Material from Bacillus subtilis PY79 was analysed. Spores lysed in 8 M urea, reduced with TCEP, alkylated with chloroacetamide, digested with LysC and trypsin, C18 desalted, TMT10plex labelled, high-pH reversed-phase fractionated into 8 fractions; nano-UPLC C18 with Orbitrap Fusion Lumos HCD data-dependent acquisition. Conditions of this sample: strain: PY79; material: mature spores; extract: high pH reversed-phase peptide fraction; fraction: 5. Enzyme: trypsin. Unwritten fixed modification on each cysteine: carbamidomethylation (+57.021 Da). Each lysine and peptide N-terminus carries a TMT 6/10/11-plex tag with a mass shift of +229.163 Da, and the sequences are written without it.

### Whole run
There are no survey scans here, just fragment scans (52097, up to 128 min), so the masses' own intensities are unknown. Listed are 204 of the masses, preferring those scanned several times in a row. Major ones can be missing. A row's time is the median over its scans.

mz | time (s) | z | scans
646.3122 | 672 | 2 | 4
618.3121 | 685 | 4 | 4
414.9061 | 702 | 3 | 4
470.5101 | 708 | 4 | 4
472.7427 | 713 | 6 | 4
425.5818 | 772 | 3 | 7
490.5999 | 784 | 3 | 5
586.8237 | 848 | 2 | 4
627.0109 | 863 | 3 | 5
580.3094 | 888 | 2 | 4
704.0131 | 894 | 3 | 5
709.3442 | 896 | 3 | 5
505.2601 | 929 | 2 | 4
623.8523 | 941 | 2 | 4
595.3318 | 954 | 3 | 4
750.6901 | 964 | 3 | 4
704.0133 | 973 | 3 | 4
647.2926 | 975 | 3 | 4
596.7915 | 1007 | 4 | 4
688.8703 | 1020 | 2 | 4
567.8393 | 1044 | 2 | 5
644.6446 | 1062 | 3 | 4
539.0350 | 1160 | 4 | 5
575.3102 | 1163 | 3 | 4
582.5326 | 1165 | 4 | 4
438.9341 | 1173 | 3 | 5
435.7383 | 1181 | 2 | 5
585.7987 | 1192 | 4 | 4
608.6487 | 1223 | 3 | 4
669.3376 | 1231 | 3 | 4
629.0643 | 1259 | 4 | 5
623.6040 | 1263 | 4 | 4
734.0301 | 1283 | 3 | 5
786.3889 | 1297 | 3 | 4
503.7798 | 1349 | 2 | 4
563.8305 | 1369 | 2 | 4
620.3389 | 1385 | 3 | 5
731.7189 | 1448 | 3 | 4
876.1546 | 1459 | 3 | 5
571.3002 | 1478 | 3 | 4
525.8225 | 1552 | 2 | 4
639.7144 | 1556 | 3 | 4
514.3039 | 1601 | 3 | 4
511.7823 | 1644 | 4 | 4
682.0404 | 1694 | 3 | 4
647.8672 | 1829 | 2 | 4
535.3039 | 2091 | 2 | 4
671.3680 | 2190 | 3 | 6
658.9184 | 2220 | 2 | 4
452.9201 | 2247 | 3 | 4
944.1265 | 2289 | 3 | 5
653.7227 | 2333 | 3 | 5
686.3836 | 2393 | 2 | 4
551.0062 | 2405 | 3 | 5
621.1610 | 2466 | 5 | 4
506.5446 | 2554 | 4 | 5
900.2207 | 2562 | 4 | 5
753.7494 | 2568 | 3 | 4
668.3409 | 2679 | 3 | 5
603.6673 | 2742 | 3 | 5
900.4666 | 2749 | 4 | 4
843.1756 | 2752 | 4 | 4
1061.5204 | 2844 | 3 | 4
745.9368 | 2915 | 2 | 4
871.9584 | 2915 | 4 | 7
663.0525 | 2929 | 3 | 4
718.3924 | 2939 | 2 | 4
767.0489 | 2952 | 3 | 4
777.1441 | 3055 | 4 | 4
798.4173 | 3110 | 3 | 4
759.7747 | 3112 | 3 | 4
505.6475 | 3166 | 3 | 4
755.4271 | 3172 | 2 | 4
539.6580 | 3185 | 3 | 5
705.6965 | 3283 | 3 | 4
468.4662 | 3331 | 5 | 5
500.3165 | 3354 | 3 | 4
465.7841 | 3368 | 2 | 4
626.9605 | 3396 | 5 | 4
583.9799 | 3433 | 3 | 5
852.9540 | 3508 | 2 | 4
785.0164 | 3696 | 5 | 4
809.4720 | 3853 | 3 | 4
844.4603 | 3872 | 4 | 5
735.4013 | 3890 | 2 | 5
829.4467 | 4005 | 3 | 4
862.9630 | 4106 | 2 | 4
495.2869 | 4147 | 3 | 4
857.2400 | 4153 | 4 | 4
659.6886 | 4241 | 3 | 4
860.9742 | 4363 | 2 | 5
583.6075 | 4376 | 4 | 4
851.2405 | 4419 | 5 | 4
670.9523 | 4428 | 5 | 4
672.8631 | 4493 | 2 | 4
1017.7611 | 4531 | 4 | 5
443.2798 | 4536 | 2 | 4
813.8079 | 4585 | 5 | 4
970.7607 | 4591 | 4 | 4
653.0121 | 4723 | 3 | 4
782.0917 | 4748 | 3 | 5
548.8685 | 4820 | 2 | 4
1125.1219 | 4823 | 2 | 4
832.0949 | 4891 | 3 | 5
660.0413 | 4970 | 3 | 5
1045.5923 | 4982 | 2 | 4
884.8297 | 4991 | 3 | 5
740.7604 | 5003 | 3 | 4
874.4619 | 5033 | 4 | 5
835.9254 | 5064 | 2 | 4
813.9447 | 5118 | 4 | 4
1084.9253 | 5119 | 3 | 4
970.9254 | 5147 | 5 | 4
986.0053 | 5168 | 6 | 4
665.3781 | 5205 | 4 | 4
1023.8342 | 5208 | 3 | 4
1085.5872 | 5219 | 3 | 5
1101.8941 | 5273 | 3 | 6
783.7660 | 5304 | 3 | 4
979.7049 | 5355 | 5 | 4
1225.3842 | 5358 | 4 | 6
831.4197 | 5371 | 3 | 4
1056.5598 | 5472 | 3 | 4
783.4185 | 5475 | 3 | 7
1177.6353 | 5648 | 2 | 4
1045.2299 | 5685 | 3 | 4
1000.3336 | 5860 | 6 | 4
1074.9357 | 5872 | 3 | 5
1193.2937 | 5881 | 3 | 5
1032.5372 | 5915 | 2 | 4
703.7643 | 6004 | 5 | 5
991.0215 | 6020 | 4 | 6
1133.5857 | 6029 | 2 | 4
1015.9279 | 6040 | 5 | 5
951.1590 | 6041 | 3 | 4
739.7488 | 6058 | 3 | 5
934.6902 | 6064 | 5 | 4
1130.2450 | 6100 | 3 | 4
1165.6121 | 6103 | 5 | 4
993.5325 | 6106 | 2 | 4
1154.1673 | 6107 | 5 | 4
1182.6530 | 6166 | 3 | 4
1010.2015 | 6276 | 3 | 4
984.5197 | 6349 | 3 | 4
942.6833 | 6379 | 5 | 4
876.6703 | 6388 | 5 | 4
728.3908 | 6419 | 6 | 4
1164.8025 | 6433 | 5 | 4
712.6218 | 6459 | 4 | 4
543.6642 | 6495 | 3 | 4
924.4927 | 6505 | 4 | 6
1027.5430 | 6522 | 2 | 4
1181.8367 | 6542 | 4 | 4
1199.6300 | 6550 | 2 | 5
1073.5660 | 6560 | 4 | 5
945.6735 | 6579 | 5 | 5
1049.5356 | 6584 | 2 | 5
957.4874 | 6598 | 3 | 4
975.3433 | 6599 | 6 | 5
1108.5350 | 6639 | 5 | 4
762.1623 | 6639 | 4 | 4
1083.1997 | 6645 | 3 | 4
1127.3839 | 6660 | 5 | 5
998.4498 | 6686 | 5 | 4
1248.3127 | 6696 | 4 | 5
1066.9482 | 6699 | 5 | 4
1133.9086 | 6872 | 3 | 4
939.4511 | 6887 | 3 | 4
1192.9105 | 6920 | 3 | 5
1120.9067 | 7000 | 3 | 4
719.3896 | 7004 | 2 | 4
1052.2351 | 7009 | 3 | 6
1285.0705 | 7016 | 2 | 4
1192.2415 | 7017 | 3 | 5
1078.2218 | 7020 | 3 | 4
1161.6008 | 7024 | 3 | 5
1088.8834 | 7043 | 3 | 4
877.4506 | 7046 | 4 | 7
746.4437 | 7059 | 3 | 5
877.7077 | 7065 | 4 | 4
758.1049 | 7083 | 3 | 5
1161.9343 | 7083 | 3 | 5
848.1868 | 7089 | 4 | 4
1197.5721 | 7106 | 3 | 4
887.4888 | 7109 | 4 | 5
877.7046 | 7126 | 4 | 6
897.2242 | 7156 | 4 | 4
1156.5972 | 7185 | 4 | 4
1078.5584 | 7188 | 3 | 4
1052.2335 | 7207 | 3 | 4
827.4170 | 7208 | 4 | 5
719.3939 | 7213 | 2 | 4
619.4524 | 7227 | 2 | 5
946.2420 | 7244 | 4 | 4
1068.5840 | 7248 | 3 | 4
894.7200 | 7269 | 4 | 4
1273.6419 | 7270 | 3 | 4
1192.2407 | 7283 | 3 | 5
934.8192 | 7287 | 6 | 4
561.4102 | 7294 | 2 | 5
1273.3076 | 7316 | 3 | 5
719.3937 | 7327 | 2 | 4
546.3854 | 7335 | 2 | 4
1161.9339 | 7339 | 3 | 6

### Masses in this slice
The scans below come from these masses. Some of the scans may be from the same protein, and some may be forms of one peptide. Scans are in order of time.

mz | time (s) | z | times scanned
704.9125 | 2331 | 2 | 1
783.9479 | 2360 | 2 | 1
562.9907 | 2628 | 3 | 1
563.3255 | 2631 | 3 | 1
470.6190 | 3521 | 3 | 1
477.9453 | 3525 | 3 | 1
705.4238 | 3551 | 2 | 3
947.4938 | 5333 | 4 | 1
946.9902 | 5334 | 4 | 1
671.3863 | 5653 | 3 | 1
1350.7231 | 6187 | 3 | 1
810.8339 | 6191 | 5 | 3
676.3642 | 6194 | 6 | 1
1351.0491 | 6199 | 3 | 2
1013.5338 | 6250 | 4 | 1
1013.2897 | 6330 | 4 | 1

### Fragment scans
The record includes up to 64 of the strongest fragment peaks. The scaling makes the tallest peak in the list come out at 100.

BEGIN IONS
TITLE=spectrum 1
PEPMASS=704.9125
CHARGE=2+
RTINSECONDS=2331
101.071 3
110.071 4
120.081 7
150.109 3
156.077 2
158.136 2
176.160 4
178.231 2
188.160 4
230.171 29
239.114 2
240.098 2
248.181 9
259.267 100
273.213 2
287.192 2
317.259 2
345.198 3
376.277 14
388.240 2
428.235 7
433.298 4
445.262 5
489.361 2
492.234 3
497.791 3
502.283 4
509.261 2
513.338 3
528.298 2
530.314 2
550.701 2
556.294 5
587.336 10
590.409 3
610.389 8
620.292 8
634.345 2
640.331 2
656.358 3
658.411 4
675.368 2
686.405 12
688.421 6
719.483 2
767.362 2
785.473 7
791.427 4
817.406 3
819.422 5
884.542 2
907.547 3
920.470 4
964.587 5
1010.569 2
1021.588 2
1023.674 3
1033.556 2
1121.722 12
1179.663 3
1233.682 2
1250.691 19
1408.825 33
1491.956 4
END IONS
Hits:
#1 GTGGPGYTIK | probable, 90%
Source protein: Peptidyl-prolyl cis-trans isomerase B (ppiB, P35137)
Matched peaks:
* 230.171 = tag ion
* 287.192 = b1
* 376.277 = y1
* 388.240 = b2
* 445.262 = b3
* 489.361 = y2
* 502.283 = b4
* 590.409 = y3
* 656.358 = b6
* 791.427 = a7
* 819.422 = b7
* 907.547 = y6
* 920.470 = b8
* 1021.588 = y8
* 1033.556 = b9
* 1408.825 = parent

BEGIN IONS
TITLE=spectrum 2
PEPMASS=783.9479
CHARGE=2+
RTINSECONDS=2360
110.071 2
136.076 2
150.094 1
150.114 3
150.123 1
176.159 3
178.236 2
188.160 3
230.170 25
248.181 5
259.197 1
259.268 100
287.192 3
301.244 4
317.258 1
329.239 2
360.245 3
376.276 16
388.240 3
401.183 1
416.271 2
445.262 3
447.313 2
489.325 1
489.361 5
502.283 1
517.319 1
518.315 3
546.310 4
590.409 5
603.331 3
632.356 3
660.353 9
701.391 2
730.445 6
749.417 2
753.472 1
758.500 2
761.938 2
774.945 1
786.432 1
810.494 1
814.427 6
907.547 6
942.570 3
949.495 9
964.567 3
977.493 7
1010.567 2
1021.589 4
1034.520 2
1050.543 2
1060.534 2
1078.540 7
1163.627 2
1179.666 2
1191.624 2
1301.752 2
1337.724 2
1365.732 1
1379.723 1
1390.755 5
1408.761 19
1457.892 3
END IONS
Relative to scan 1, the neutral mass is about 158.07 Da heavier. Shared peaks include that scan's b1, b2, b3, y1, y2, y3, y6 and y8. Shifted by that mass: that scan's b4 to 660.353 (b6 here), b6 to 814.427 (b8 here), b7 to 977.493 (b9 here), b8 to 1078.540 (b10 here), b9 to 1191.624 (b11 here).
Hits:
#1 GTGTGGPGYTIK | secure, 99%
Source protein: Peptidyl-prolyl cis-trans isomerase B (ppiB, P35137)
Matched peaks:
* 136.076 = imm(Y)
* 230.170 = tag ion
* 259.197 = a1
* 287.192 = b1
* 360.245 = a2
* 376.276 = y1
* 388.240 = b2
* 445.262 = b3
* 489.361 = y2
* 518.315 = a4
* 546.310 = b4
* 590.409 = y3
* 603.331 = b5
* 632.356 = a6
* 660.353 = b6
* 753.472 = y4
* 774.945 = parent-H2O^2+
* 786.432 = a8
* 810.494 = y5
* 814.427 = b8
* 907.547 = y6
* 949.495 = a9
* 964.567 = y7
* 977.493 = b9
* 1021.589 = y8
* 1050.543 = a10
* 1060.534 = b10-H2O
* 1078.540 = b10
* 1163.627 = a11
* 1179.666 = y10
* 1191.624 = b11

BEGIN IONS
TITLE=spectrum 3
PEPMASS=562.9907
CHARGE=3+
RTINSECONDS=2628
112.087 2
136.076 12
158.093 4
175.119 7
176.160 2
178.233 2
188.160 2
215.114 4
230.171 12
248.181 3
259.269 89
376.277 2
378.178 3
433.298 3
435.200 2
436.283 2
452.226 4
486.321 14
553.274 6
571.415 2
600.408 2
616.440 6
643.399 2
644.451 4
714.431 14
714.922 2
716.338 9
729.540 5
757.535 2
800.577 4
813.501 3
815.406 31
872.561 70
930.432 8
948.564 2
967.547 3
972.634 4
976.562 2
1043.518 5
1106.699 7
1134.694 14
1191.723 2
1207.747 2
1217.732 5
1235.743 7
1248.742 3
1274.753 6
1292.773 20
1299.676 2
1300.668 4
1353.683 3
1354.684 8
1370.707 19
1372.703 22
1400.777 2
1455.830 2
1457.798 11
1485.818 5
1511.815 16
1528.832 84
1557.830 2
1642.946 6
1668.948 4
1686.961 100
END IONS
Hits:
#1 GKIDVYTGYGR | secure, 99%
Source protein: Dihydrolipoyl dehydrogenase (bfmBC, P54533)
Matched peaks:
* 112.087 = imm(R-NH3)
* 136.076 = imm(Y)
* 158.093 = y1-NH3
* 175.119 = y1
* 215.114 = y2-NH3
* 230.171 = tag ion
* 378.178 = y3-NH3
* 435.200 = y4-NH3
* 452.226 = y4
* 486.321 = b5^2+
* 553.274 = y5
* 644.451 = b2
* 716.338 = y6
* 729.540 = a3
* 757.535 = b3
* 815.406 = y7
* 872.561 = b4
* 930.432 = y8
* 1043.518 = y9
* 1106.699 = a6
* 1134.694 = b6
* 1207.747 = a7
* 1217.732 = b7-H2O
* 1235.743 = b7
* 1274.753 = b8-H2O
* 1292.773 = b8
* 1400.777 = y10
* 1455.830 = b9
* 1686.961 = parent

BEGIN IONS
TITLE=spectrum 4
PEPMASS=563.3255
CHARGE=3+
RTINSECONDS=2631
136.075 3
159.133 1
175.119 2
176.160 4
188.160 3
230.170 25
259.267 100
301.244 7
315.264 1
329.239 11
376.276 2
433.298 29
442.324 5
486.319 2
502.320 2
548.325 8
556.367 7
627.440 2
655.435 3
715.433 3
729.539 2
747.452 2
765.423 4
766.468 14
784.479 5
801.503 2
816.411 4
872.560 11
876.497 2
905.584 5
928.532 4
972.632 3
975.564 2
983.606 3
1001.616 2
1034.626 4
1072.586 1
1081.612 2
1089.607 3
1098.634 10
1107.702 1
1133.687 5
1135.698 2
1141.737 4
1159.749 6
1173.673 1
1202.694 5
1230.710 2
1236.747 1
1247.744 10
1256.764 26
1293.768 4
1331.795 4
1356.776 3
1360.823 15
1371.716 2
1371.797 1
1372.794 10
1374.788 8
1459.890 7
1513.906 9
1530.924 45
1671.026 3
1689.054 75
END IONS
Hits:
#1 GKIDVYTGYGR picked at isotope +1 | outside chance, 30%
Source protein: Dihydrolipoyl dehydrogenase (bfmBC, P54533), if the peptide is right
Matched peaks:
* 136.075 = imm(Y)
* 175.119 = y1
* 230.170 = tag ion
* 486.319 = b5^2+
* 729.539 = a3
* 872.560 = b4

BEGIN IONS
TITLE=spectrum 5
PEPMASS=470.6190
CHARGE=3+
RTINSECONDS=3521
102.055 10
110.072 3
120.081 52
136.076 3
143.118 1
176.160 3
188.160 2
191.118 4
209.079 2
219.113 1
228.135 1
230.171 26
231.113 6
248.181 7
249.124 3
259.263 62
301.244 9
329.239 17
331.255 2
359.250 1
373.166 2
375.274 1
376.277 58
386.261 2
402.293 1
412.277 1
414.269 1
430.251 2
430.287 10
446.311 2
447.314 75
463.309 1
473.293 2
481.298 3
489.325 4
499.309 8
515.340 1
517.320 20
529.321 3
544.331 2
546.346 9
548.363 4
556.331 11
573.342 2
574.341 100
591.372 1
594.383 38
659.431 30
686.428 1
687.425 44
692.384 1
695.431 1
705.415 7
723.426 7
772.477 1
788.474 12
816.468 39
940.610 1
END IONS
Hits:
#1 VTSGLEFAK | secure, 99%
Source protein: Peptidyl-prolyl cis-trans isomerase B (ppiB, P35137)
Matched peaks:
* 102.055 = imm(E)
* 120.081 = imm(F)
* 191.118 = internal FA-CO
* 219.113 = internal FA
* 230.171 = tag ion
* 301.244 = a1
* 329.239 = b1
* 359.250 = y1-NH3
* 376.277 = y1
* 402.293 = a2
* 412.277 = b2-H2O
* 430.287 = b2
* 447.314 = y2
* 489.325 = a3
* 499.309 = b3-H2O
* 517.320 = b3
* 546.346 = a4
* 556.331 = b4-H2O
* 574.341 = b4
* 594.383 = y3
* 659.431 = a5
* 687.425 = b5
* 705.415 = y4-H2O
* 723.426 = y4
* 788.474 = a6
* 816.468 = b6

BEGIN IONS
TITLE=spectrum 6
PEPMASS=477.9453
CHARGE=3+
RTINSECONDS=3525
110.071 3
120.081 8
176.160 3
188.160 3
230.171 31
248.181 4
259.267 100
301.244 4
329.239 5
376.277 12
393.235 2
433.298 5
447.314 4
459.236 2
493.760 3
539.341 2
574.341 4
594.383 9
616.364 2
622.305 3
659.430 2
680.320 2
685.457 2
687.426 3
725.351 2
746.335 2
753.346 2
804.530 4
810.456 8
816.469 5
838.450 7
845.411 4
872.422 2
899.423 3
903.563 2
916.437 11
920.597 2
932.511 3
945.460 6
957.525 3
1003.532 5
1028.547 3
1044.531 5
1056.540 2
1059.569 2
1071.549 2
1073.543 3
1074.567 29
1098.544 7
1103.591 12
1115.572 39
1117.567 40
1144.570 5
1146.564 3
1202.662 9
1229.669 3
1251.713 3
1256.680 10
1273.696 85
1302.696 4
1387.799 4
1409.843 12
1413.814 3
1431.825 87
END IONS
Hits:
#1 VTSGLEFAK plus a sodium ion in place of a proton (+21.982 Da), site not determined | uncertain, 40%
Source protein: Peptidyl-prolyl cis-trans isomerase B (ppiB, P35137), if the peptide is right
Matched peaks:
* 120.081 = imm(F)
* 230.171 = tag ion
* 301.244 = a1
* 329.239 = b1
* 376.277 = y1
* 447.314 = y2
* 574.341 = b4
* 594.383 = y3
* 659.430 = a5
* 687.426 = b5
* 810.456 = a6
* 838.450 = b6
* 1103.591 = y8
* 1431.825 = parent

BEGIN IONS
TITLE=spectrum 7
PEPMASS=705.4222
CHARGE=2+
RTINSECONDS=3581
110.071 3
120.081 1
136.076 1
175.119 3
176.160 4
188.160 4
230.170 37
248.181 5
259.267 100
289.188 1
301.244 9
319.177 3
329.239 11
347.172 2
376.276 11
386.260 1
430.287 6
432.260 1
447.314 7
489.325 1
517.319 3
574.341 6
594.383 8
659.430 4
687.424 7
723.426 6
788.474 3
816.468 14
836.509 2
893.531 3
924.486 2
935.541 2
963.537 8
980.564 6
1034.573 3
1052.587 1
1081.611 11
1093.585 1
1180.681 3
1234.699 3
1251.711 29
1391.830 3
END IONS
Same neutral mass as scan 5, in a different charge state. Recurring here: that scan's b3, b4, b5, b6, y1, y2, y3 and y4.
Hits:
#1 VTSGLEFAK | secure, 99%
Source protein: Peptidyl-prolyl cis-trans isomerase B (ppiB, P35137)
Matched peaks:
* 120.081 = imm(F)
* 230.170 = tag ion
* 301.244 = a1
* 329.239 = b1
* 376.276 = y1
* 430.287 = b2
* 447.314 = y2
* 489.325 = a3
* 517.319 = b3
* 574.341 = b4
* 594.383 = y3
* 659.430 = a5
* 687.424 = b5
* 723.426 = y4
* 788.474 = a6
* 816.468 = b6
* 836.509 = y5
* 893.531 = y6
* 935.541 = a7
* 963.537 = b7
* 980.564 = y7
* 1034.573 = b8
* 1081.611 = y8

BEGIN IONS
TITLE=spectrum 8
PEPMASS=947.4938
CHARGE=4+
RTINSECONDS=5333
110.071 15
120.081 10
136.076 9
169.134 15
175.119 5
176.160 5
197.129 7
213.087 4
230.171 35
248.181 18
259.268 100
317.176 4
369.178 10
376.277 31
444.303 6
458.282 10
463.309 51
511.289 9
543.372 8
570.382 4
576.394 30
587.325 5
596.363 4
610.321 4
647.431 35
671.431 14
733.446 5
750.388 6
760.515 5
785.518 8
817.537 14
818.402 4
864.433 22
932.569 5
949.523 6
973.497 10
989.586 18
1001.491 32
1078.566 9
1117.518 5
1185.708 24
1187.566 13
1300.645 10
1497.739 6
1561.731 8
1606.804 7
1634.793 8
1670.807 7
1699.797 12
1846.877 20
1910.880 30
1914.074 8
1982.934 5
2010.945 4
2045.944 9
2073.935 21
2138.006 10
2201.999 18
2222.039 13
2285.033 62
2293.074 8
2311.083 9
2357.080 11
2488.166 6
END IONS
Hits:
#1 IDEYNHWLM[+15.9949]NHPDYQTAIIPVGDGLAISK picked at isotope +2 | secure, 98%
Source protein: tRNA 5-hydroxyuridine methyltransferase (trmR, O32036)
Matched peaks:
* 110.071 = imm(H)
* 136.076 = imm(Y)
* 169.134 = internal PV-CO
* 197.129 = internal PV
* 213.087 = internal PD
* 230.171 = tag ion
* 369.178 = internal PVGD
* 376.277 = y1
* 458.282 = b2
* 463.309 = y2
* 576.394 = y3
* 587.325 = b3
* 647.431 = y4
* 733.446 = y13-NH3^2+
* 750.388 = b4
* 760.515 = y5
* 817.537 = y6
* 864.433 = b5
* 932.569 = y7
* 973.497 = a6
* 989.586 = y8
* 1001.491 = b6
* 1185.708 = y10
* 1187.566 = b7
* 1300.645 = b8
* 1497.739 = b10-CH4SO
* 1561.731 = b10
* 1634.793 = b11-CH4SO
* 1846.877 = b13-CH4SO
* 1910.880 = b13
* 2045.944 = a14
* 2073.935 = b14
* 2138.006 = b15-CH4SO
* 2201.999 = b15
* 2285.033 = b16-H2O

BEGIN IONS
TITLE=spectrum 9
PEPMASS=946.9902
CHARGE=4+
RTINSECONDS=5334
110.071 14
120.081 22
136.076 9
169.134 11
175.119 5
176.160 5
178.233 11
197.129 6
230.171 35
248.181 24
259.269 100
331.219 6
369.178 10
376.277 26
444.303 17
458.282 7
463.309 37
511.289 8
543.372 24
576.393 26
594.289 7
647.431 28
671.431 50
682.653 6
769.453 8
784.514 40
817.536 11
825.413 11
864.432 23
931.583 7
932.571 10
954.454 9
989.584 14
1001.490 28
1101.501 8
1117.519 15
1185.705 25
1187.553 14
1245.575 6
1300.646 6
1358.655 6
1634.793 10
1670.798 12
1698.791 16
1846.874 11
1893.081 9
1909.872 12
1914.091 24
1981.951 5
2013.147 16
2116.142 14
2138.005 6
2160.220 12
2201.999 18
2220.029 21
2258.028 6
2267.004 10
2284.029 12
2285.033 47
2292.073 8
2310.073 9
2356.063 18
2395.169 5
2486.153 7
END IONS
Hits:
#1 IDEYNHWLM[+15.9949]NHPDYQTAIIPVGDGLAISK | secure, 99%
Source protein: tRNA 5-hydroxyuridine methyltransferase (trmR, O32036)
Matched peaks:
* 110.071 = imm(H)
* 136.076 = imm(Y)
* 230.171 = tag ion
* 369.178 = internal PVGD
* 376.277 = y1
* 458.282 = b2
* 463.309 = y2
* 576.393 = y3
* 594.289 = b7^2+
* 647.431 = y4
* 817.536 = y6
* 864.432 = b5
* 932.571 = y7
* 989.584 = y8
* 1001.490 = b6
* 1101.501 = b15^2+
* 1185.705 = y10
* 1300.646 = b8
* 1634.793 = b11-CH4SO
* 1670.798 = a11
* 1698.791 = b11
* 1846.874 = b13-CH4SO
* 2138.005 = b15-CH4SO
* 2201.999 = b15
* 2285.033 = b16-H2O
* 2310.073 = b17-CH4SO
* 2356.063 = b17-H2O

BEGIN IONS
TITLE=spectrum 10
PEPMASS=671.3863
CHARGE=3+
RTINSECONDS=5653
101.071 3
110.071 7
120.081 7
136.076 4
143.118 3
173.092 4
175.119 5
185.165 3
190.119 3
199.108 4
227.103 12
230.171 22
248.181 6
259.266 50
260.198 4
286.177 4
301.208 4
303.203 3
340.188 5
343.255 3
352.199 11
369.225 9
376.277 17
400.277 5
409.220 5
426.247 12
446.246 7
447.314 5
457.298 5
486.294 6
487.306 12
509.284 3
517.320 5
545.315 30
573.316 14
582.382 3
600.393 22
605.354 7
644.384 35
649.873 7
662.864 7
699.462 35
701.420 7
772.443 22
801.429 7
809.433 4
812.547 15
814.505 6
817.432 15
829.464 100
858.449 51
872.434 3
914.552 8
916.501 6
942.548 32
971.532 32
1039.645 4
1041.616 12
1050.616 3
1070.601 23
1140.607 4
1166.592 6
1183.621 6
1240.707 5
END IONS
Hits:
#1 DTVVQGIVLGEVFGPPR | secure, 99%
Source protein: Membrane protein YqfB (yqfB, P54467)
Matched peaks:
* 101.071 = imm(Q)
* 120.081 = imm(F)
* 175.119 = y1
* 230.171 = tag ion
* 352.199 = y3-NH3
* 369.225 = y3
* 409.220 = y4-NH3
* 426.247 = y4
* 446.246 = b2
* 517.320 = a3
* 545.315 = b3
* 573.316 = y5
* 644.384 = b4
* 772.443 = b5
* 801.429 = y7
* 829.464 = b6
* 858.449 = y8
* 914.552 = a7
* 942.548 = b7
* 971.532 = y9
* 1041.616 = b8
* 1070.601 = y10
* 1240.707 = y12

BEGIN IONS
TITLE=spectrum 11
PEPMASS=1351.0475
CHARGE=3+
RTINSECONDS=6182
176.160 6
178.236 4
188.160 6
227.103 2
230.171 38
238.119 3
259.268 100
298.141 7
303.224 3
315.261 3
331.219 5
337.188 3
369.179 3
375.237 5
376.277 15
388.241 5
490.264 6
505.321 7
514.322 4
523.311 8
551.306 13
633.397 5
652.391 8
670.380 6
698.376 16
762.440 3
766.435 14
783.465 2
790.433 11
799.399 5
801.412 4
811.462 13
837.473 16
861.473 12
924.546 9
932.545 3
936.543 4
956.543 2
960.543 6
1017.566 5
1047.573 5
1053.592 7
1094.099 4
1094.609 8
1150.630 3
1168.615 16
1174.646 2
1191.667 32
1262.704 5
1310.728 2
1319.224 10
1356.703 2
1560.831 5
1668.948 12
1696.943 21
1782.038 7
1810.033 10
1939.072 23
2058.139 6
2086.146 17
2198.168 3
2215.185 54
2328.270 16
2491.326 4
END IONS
Hits:
#1 TGYFLLEDGNKIEFELYPEAAPGTVANFEK picked at isotope +1 | probable, 90%
Source protein: Peptidyl-prolyl cis-trans isomerase B (ppiB, P35137)
Matched peaks:
* 227.103 = internal PE
* 230.171 = tag ion
* 298.141 = internal PEA
* 303.224 = a1
* 331.219 = b1
* 369.179 = internal PEAA
* 376.277 = y1
* 388.241 = b2
* 505.321 = y2
* 523.311 = a3
* 551.306 = b3
* 652.391 = y3
* 670.380 = a4
* 698.376 = b4
* 766.435 = y4
* 783.465 = a5
* 811.462 = b5
* 837.473 = y5
* 924.546 = b6
* 936.543 = y6
* 1053.592 = b7
* 1094.609 = y8
* 1168.615 = b8
* 1174.646 = y9-NH3
* 1191.667 = y9
* 1262.704 = y10
* 1668.948 = a11
* 1696.943 = b11
* 1782.038 = a12
* 1810.033 = b12
* 1939.072 = b13
* 2058.139 = a14
* 2086.146 = b14
* 2198.168 = b15-NH3
* 2215.185 = b15
* 2328.270 = b16
* 2491.326 = b17

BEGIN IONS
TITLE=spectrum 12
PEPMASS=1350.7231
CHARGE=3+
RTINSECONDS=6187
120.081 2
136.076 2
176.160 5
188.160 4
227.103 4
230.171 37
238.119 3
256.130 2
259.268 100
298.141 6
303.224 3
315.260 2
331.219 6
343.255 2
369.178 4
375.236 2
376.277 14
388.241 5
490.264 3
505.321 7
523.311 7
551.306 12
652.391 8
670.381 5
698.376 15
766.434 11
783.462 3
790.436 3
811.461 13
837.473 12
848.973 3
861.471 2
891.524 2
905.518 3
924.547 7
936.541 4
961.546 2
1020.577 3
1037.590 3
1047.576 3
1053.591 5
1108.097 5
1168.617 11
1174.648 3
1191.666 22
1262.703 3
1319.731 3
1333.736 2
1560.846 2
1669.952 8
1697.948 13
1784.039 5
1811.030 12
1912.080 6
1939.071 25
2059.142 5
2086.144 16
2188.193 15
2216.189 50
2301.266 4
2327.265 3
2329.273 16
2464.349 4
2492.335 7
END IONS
Hits:
#1 TGYFLLEDGNKIEFELYPEAAPGTVANFEK | secure, 99%
Source protein: Peptidyl-prolyl cis-trans isomerase B (ppiB, P35137)
Matched peaks:
* 120.081 = imm(F)
* 136.076 = imm(Y)
* 230.171 = tag ion
* 238.119 = internal PGT-H2O
* 256.130 = internal PGT
* 298.141 = internal PEA
* 303.224 = a1
* 331.219 = b1
* 369.178 = internal PEAA
* 376.277 = y1
* 388.241 = b2
* 505.321 = y2
* 523.311 = a3
* 551.306 = b3
* 652.391 = y3
* 670.381 = a4
* 698.376 = b4
* 766.434 = y4
* 783.462 = a5
* 811.461 = b5
* 837.473 = y5
* 848.973 = b11^2+
* 905.518 = b12^2+
* 924.547 = b6
* 936.541 = y6
* 1037.590 = y7
* 1053.591 = b7
* 1108.097 = b15^2+
* 1168.617 = b8
* 1174.648 = y9-NH3
* 1191.666 = y9
* 1262.703 = y10
* 1333.736 = y11
* 1939.071 = b13
* 2086.144 = b14

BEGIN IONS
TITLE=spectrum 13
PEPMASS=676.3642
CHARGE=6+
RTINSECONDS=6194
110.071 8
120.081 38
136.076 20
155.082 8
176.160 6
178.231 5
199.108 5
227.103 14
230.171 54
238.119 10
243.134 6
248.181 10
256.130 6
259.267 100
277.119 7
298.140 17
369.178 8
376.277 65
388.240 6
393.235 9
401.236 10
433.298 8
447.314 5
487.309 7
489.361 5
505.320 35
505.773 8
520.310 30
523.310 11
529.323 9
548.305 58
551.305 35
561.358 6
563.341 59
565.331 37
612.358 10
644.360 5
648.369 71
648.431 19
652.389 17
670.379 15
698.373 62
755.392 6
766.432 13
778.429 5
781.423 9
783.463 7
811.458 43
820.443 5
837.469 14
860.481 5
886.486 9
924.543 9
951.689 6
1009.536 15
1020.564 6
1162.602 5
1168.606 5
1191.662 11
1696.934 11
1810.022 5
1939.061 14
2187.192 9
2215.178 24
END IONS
Hits:
#1 TGYFLLEDGNKIEFELYPEAAPGTVANFEK picked at isotope +3 | secure, 99%
Source protein: Peptidyl-prolyl cis-trans isomerase B (ppiB, P35137)
Matched peaks:
* 120.081 = imm(F)
* 136.076 = imm(Y)
* 230.171 = tag ion
* 238.119 = internal PGT-H2O
* 256.130 = internal PGT
* 298.140 = internal PEA
* 369.178 = internal PEAA
* 376.277 = y1
* 388.240 = b2
* 487.309 = y2-H2O
* 505.320 = y2
* 523.310 = a3
* 551.305 = b3
* 644.360 = internal DGNK
* 652.389 = y3
* 670.379 = a4
* 698.373 = b4
* 766.432 = y4
* 783.463 = a5
* 811.458 = b5
* 820.443 = y5-NH3
* 837.469 = y5
* 924.543 = b6
* 1020.564 = y7-NH3
* 1168.606 = b8
* 1191.662 = y9
* 1696.934 = b11
* 1810.022 = b12
* 1939.061 = b13
* 2187.192 = a15
* 2215.178 = b15

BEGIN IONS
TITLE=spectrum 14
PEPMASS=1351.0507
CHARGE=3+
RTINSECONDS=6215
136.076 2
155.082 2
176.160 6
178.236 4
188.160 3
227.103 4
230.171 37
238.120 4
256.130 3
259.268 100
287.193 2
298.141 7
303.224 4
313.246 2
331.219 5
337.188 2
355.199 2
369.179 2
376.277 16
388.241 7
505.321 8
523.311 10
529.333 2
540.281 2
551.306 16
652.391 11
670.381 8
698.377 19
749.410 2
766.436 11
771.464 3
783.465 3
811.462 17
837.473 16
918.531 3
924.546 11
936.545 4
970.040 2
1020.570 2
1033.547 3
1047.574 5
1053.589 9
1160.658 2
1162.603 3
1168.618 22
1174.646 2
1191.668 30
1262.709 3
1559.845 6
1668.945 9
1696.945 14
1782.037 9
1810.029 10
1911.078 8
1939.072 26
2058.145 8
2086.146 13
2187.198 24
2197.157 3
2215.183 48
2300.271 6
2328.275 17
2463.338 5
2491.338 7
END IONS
Hits:
#1 TGYFLLEDGNKIEFELYPEAAPGTVANFEK picked at isotope +1 | probable, 90%
Source protein: Peptidyl-prolyl cis-trans isomerase B (ppiB, P35137)
Matched peaks:
* 136.076 = imm(Y)
* 155.082 = internal PG
* 227.103 = internal PE
* 230.171 = tag ion
* 238.120 = internal PGT-H2O
* 256.130 = internal PGT
* 298.141 = internal PEA
* 303.224 = a1
* 331.219 = b1
* 355.199 = internal PGTV
* 369.179 = internal PEAA
* 376.277 = y1
* 388.241 = b2
* 505.321 = y2
* 523.311 = a3
* 529.333 = internal GNK
* 540.281 = internal PGTVAN
* 551.306 = b3
* 652.391 = y3
* 670.381 = a4
* 698.377 = b4
* 749.410 = y4-NH3
* 766.436 = y4
* 783.465 = a5
* 811.462 = b5
* 837.473 = y5
* 918.531 = y6-H2O
* 924.546 = b6
* 936.545 = y6
* 970.040 = b13^2+
* 1020.570 = y7-NH3
* 1053.589 = b7
* 1168.618 = b8
* 1174.646 = y9-NH3
* 1191.668 = y9
* 1262.709 = y10
* 1559.845 = y13
* 1668.945 = a11
* 1696.945 = b11
* 1782.037 = a12
* 1810.029 = b12
* 1911.078 = a13
* 1939.072 = b13
* 2058.145 = a14
* 2086.146 = b14
* 2187.198 = a15
* 2197.157 = b15-H2O
* 2215.183 = b15
* 2300.271 = a16
* 2328.275 = b16
* 2463.338 = a17
* 2491.338 = b17

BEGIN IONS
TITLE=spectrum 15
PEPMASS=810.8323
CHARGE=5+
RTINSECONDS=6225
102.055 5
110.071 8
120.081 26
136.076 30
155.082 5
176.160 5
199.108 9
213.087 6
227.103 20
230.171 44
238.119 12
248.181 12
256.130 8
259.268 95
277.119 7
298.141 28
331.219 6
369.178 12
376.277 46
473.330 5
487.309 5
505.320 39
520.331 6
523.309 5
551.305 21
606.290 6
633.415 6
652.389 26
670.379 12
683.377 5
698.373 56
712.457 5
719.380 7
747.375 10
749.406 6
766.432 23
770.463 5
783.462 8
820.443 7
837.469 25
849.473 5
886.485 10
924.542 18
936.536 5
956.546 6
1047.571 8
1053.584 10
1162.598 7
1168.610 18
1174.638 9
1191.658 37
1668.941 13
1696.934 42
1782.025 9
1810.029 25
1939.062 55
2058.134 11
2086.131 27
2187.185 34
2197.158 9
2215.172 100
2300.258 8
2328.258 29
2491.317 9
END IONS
Same neutral mass as scan 12, in a different charge state. Shared peaks include scan 12's b14, y1, y2, y3, y4, y5, y6 and y9.
Hits:
#1 TGYFLLEDGNKIEFELYPEAAPGTVANFEK | secure, 99%
Source protein: Peptidyl-prolyl cis-trans isomerase B (ppiB, P35137)
Matched peaks:
* 102.055 = imm(E)
* 120.081 = imm(F)
* 136.076 = imm(Y)
* 155.082 = internal PG
* 199.108 = internal PE-CO
* 227.103 = internal PE
* 230.171 = tag ion
* 238.119 = internal PGT-H2O
* 256.130 = internal PGT
* 277.119 = internal EF
* 298.141 = internal PEA
* 331.219 = b1
* 369.178 = internal PEAA
* 376.277 = y1
* 487.309 = y2-H2O
* 505.320 = y2
* 523.309 = a3
* 551.305 = b3
* 652.389 = y3
* 670.379 = a4
* 698.373 = b4
* 749.406 = y4-NH3
* 766.432 = y4
* 820.443 = y5-NH3
* 837.469 = y5
* 924.542 = b6
* 936.536 = y6
* 1053.584 = b7
* 1168.610 = b8
* 1174.638 = y9-NH3
* 1191.658 = y9
* 1668.941 = a11
* 1696.934 = b11
* 1782.025 = a12
* 1810.029 = b12
* 1939.062 = b13
* 2058.134 = a14
* 2086.131 = b14
* 2187.185 = a15
* 2197.158 = b15-H2O
* 2215.172 = b15
* 2300.258 = a16
* 2328.258 = b16
* 2491.317 = b17

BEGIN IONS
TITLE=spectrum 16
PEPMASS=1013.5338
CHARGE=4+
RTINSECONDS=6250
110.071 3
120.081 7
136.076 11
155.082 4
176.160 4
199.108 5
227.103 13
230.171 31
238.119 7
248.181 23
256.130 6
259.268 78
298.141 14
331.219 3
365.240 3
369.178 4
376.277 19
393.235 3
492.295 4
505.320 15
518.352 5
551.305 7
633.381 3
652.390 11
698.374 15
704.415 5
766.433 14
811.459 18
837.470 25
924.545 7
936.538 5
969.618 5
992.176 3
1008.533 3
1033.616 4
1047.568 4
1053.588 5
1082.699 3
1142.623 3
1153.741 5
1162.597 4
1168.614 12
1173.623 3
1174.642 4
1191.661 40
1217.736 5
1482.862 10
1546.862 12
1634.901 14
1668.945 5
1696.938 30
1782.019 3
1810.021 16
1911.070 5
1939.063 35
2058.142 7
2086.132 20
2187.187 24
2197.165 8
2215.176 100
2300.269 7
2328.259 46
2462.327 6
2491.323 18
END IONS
Hits:
#1 TGYFLLEDGNKIEFELYPEAAPGTVANFEK picked at isotope +1 | probable, 90%
Source protein: Peptidyl-prolyl cis-trans isomerase B (ppiB, P35137)
Matched peaks:
* 120.081 = imm(F)
* 136.076 = imm(Y)
* 155.082 = internal PG
* 199.108 = internal PE-CO
* 227.103 = internal PE
* 230.171 = tag ion
* 238.119 = internal PGT-H2O
* 256.130 = internal PGT
* 298.141 = internal PEA
* 331.219 = b1
* 369.178 = internal PEAA
* 376.277 = y1
* 505.320 = y2
* 551.305 = b3
* 652.390 = y3
* 698.374 = b4
* 766.433 = y4
* 811.459 = b5
* 837.470 = y5
* 924.545 = b6
* 936.538 = y6
* 1053.588 = b7
* 1168.614 = b8
* 1174.642 = y9-NH3
* 1191.661 = y9
* 1668.945 = a11
* 1696.938 = b11
* 1782.019 = a12
* 1810.021 = b12
* 1911.070 = a13
* 1939.063 = b13
* 2058.142 = a14
* 2086.132 = b14
* 2187.187 = a15
* 2197.165 = b15-H2O
* 2215.176 = b15
* 2300.269 = a16
* 2328.259 = b16
* 2491.323 = b17

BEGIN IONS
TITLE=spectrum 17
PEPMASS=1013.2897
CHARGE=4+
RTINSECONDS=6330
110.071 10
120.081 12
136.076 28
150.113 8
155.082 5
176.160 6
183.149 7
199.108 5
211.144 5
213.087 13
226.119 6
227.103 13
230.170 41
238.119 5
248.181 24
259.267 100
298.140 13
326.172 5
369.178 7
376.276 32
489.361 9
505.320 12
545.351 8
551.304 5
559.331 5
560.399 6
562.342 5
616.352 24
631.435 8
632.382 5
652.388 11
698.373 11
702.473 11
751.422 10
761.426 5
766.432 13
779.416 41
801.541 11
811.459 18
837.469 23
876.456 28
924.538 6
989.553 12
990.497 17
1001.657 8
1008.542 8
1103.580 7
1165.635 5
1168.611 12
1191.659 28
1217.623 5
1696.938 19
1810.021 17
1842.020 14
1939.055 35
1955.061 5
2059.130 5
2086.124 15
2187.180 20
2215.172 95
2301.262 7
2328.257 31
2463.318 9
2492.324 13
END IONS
The same neutral mass as scan 15, at another charge, but 2 min later. Recurring here: scan 15's b15, b16, y1, y2, y3, y4, y5 and y9.
Hits:
#1 TGYFLLEDGNKIEFELYPEAAPGTVANFEK | secure, 99%
Source protein: Peptidyl-prolyl cis-trans isomerase B (ppiB, P35137)
Matched peaks:
* 120.081 = imm(F)
* 136.076 = imm(Y)
* 155.082 = internal PG
* 199.108 = internal PE-CO
* 226.119 = internal APG
* 227.103 = internal PE
* 230.170 = tag ion
* 298.140 = internal PEA
* 369.178 = internal PEAA
* 376.276 = y1
* 505.320 = y2
* 551.304 = b3
* 652.388 = y3
* 698.373 = b4
* 766.432 = y4
* 811.459 = b5
* 837.469 = y5
* 924.538 = b6
* 1168.611 = b8
* 1191.659 = y9
* 1696.938 = b11
* 1810.021 = b12
* 1939.055 = b13
* 2086.124 = b14
* 2187.180 = a15
* 2215.172 = b15
* 2328.257 = b16

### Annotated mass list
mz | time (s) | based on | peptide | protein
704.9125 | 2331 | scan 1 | GTGGPGYTIK | ppiB
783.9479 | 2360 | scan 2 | GTGTGGPGYTIK | ppiB
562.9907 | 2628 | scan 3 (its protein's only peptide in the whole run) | GKIDVYTGYGR | bfmBC (rests on one peptide)
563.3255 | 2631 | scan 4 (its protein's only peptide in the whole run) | GKIDVYTGYGR picked at isotope +1 (only a guess) | bfmBC, if the peptide is right (rests on one peptide)
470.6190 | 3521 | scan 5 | VTSGLEFAK | ppiB
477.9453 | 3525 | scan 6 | VTSGLEFAK, carrying a sodium ion in place of a proton (+21.982 Da) at an undetermined site (only a guess) | ppiB, if the peptide is right
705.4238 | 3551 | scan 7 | VTSGLEFAK | ppiB
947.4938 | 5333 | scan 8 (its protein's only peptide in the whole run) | IDEYNHWLM[+15.9949]NHPDYQTAIIPVGDGLAISK picked at isotope +2 | trmR (rests on one peptide)
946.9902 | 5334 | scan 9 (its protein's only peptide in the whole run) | IDEYNHWLM[+15.9949]NHPDYQTAIIPVGDGLAISK | trmR (rests on one peptide)
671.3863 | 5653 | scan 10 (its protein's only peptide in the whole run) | DTVVQGIVLGEVFGPPR | yqfB (rests on one peptide)
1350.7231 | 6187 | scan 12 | TGYFLLEDGNKIEFELYPEAAPGTVANFEK | ppiB
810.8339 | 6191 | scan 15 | TGYFLLEDGNKIEFELYPEAAPGTVANFEK | ppiB
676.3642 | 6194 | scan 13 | TGYFLLEDGNKIEFELYPEAAPGTVANFEK picked at isotope +3 | ppiB
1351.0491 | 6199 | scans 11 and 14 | TGYFLLEDGNKIEFELYPEAAPGTVANFEK picked at isotope +1 | ppiB
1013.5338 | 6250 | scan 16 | TGYFLLEDGNKIEFELYPEAAPGTVANFEK picked at isotope +1 | ppiB
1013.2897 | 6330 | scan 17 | TGYFLLEDGNKIEFELYPEAAPGTVANFEK | ppiB

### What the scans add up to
- Scans 1, 2, 5, 7, 11, 12, 13, 14, 15, 16 and 17: 4 peptides of Peptidyl-prolyl cis-trans isomerase B (ppiB, P35137). These scans cover residues 3-32, 60-71 and 120-128 of its 143 residues. Scan 6 may belong here too.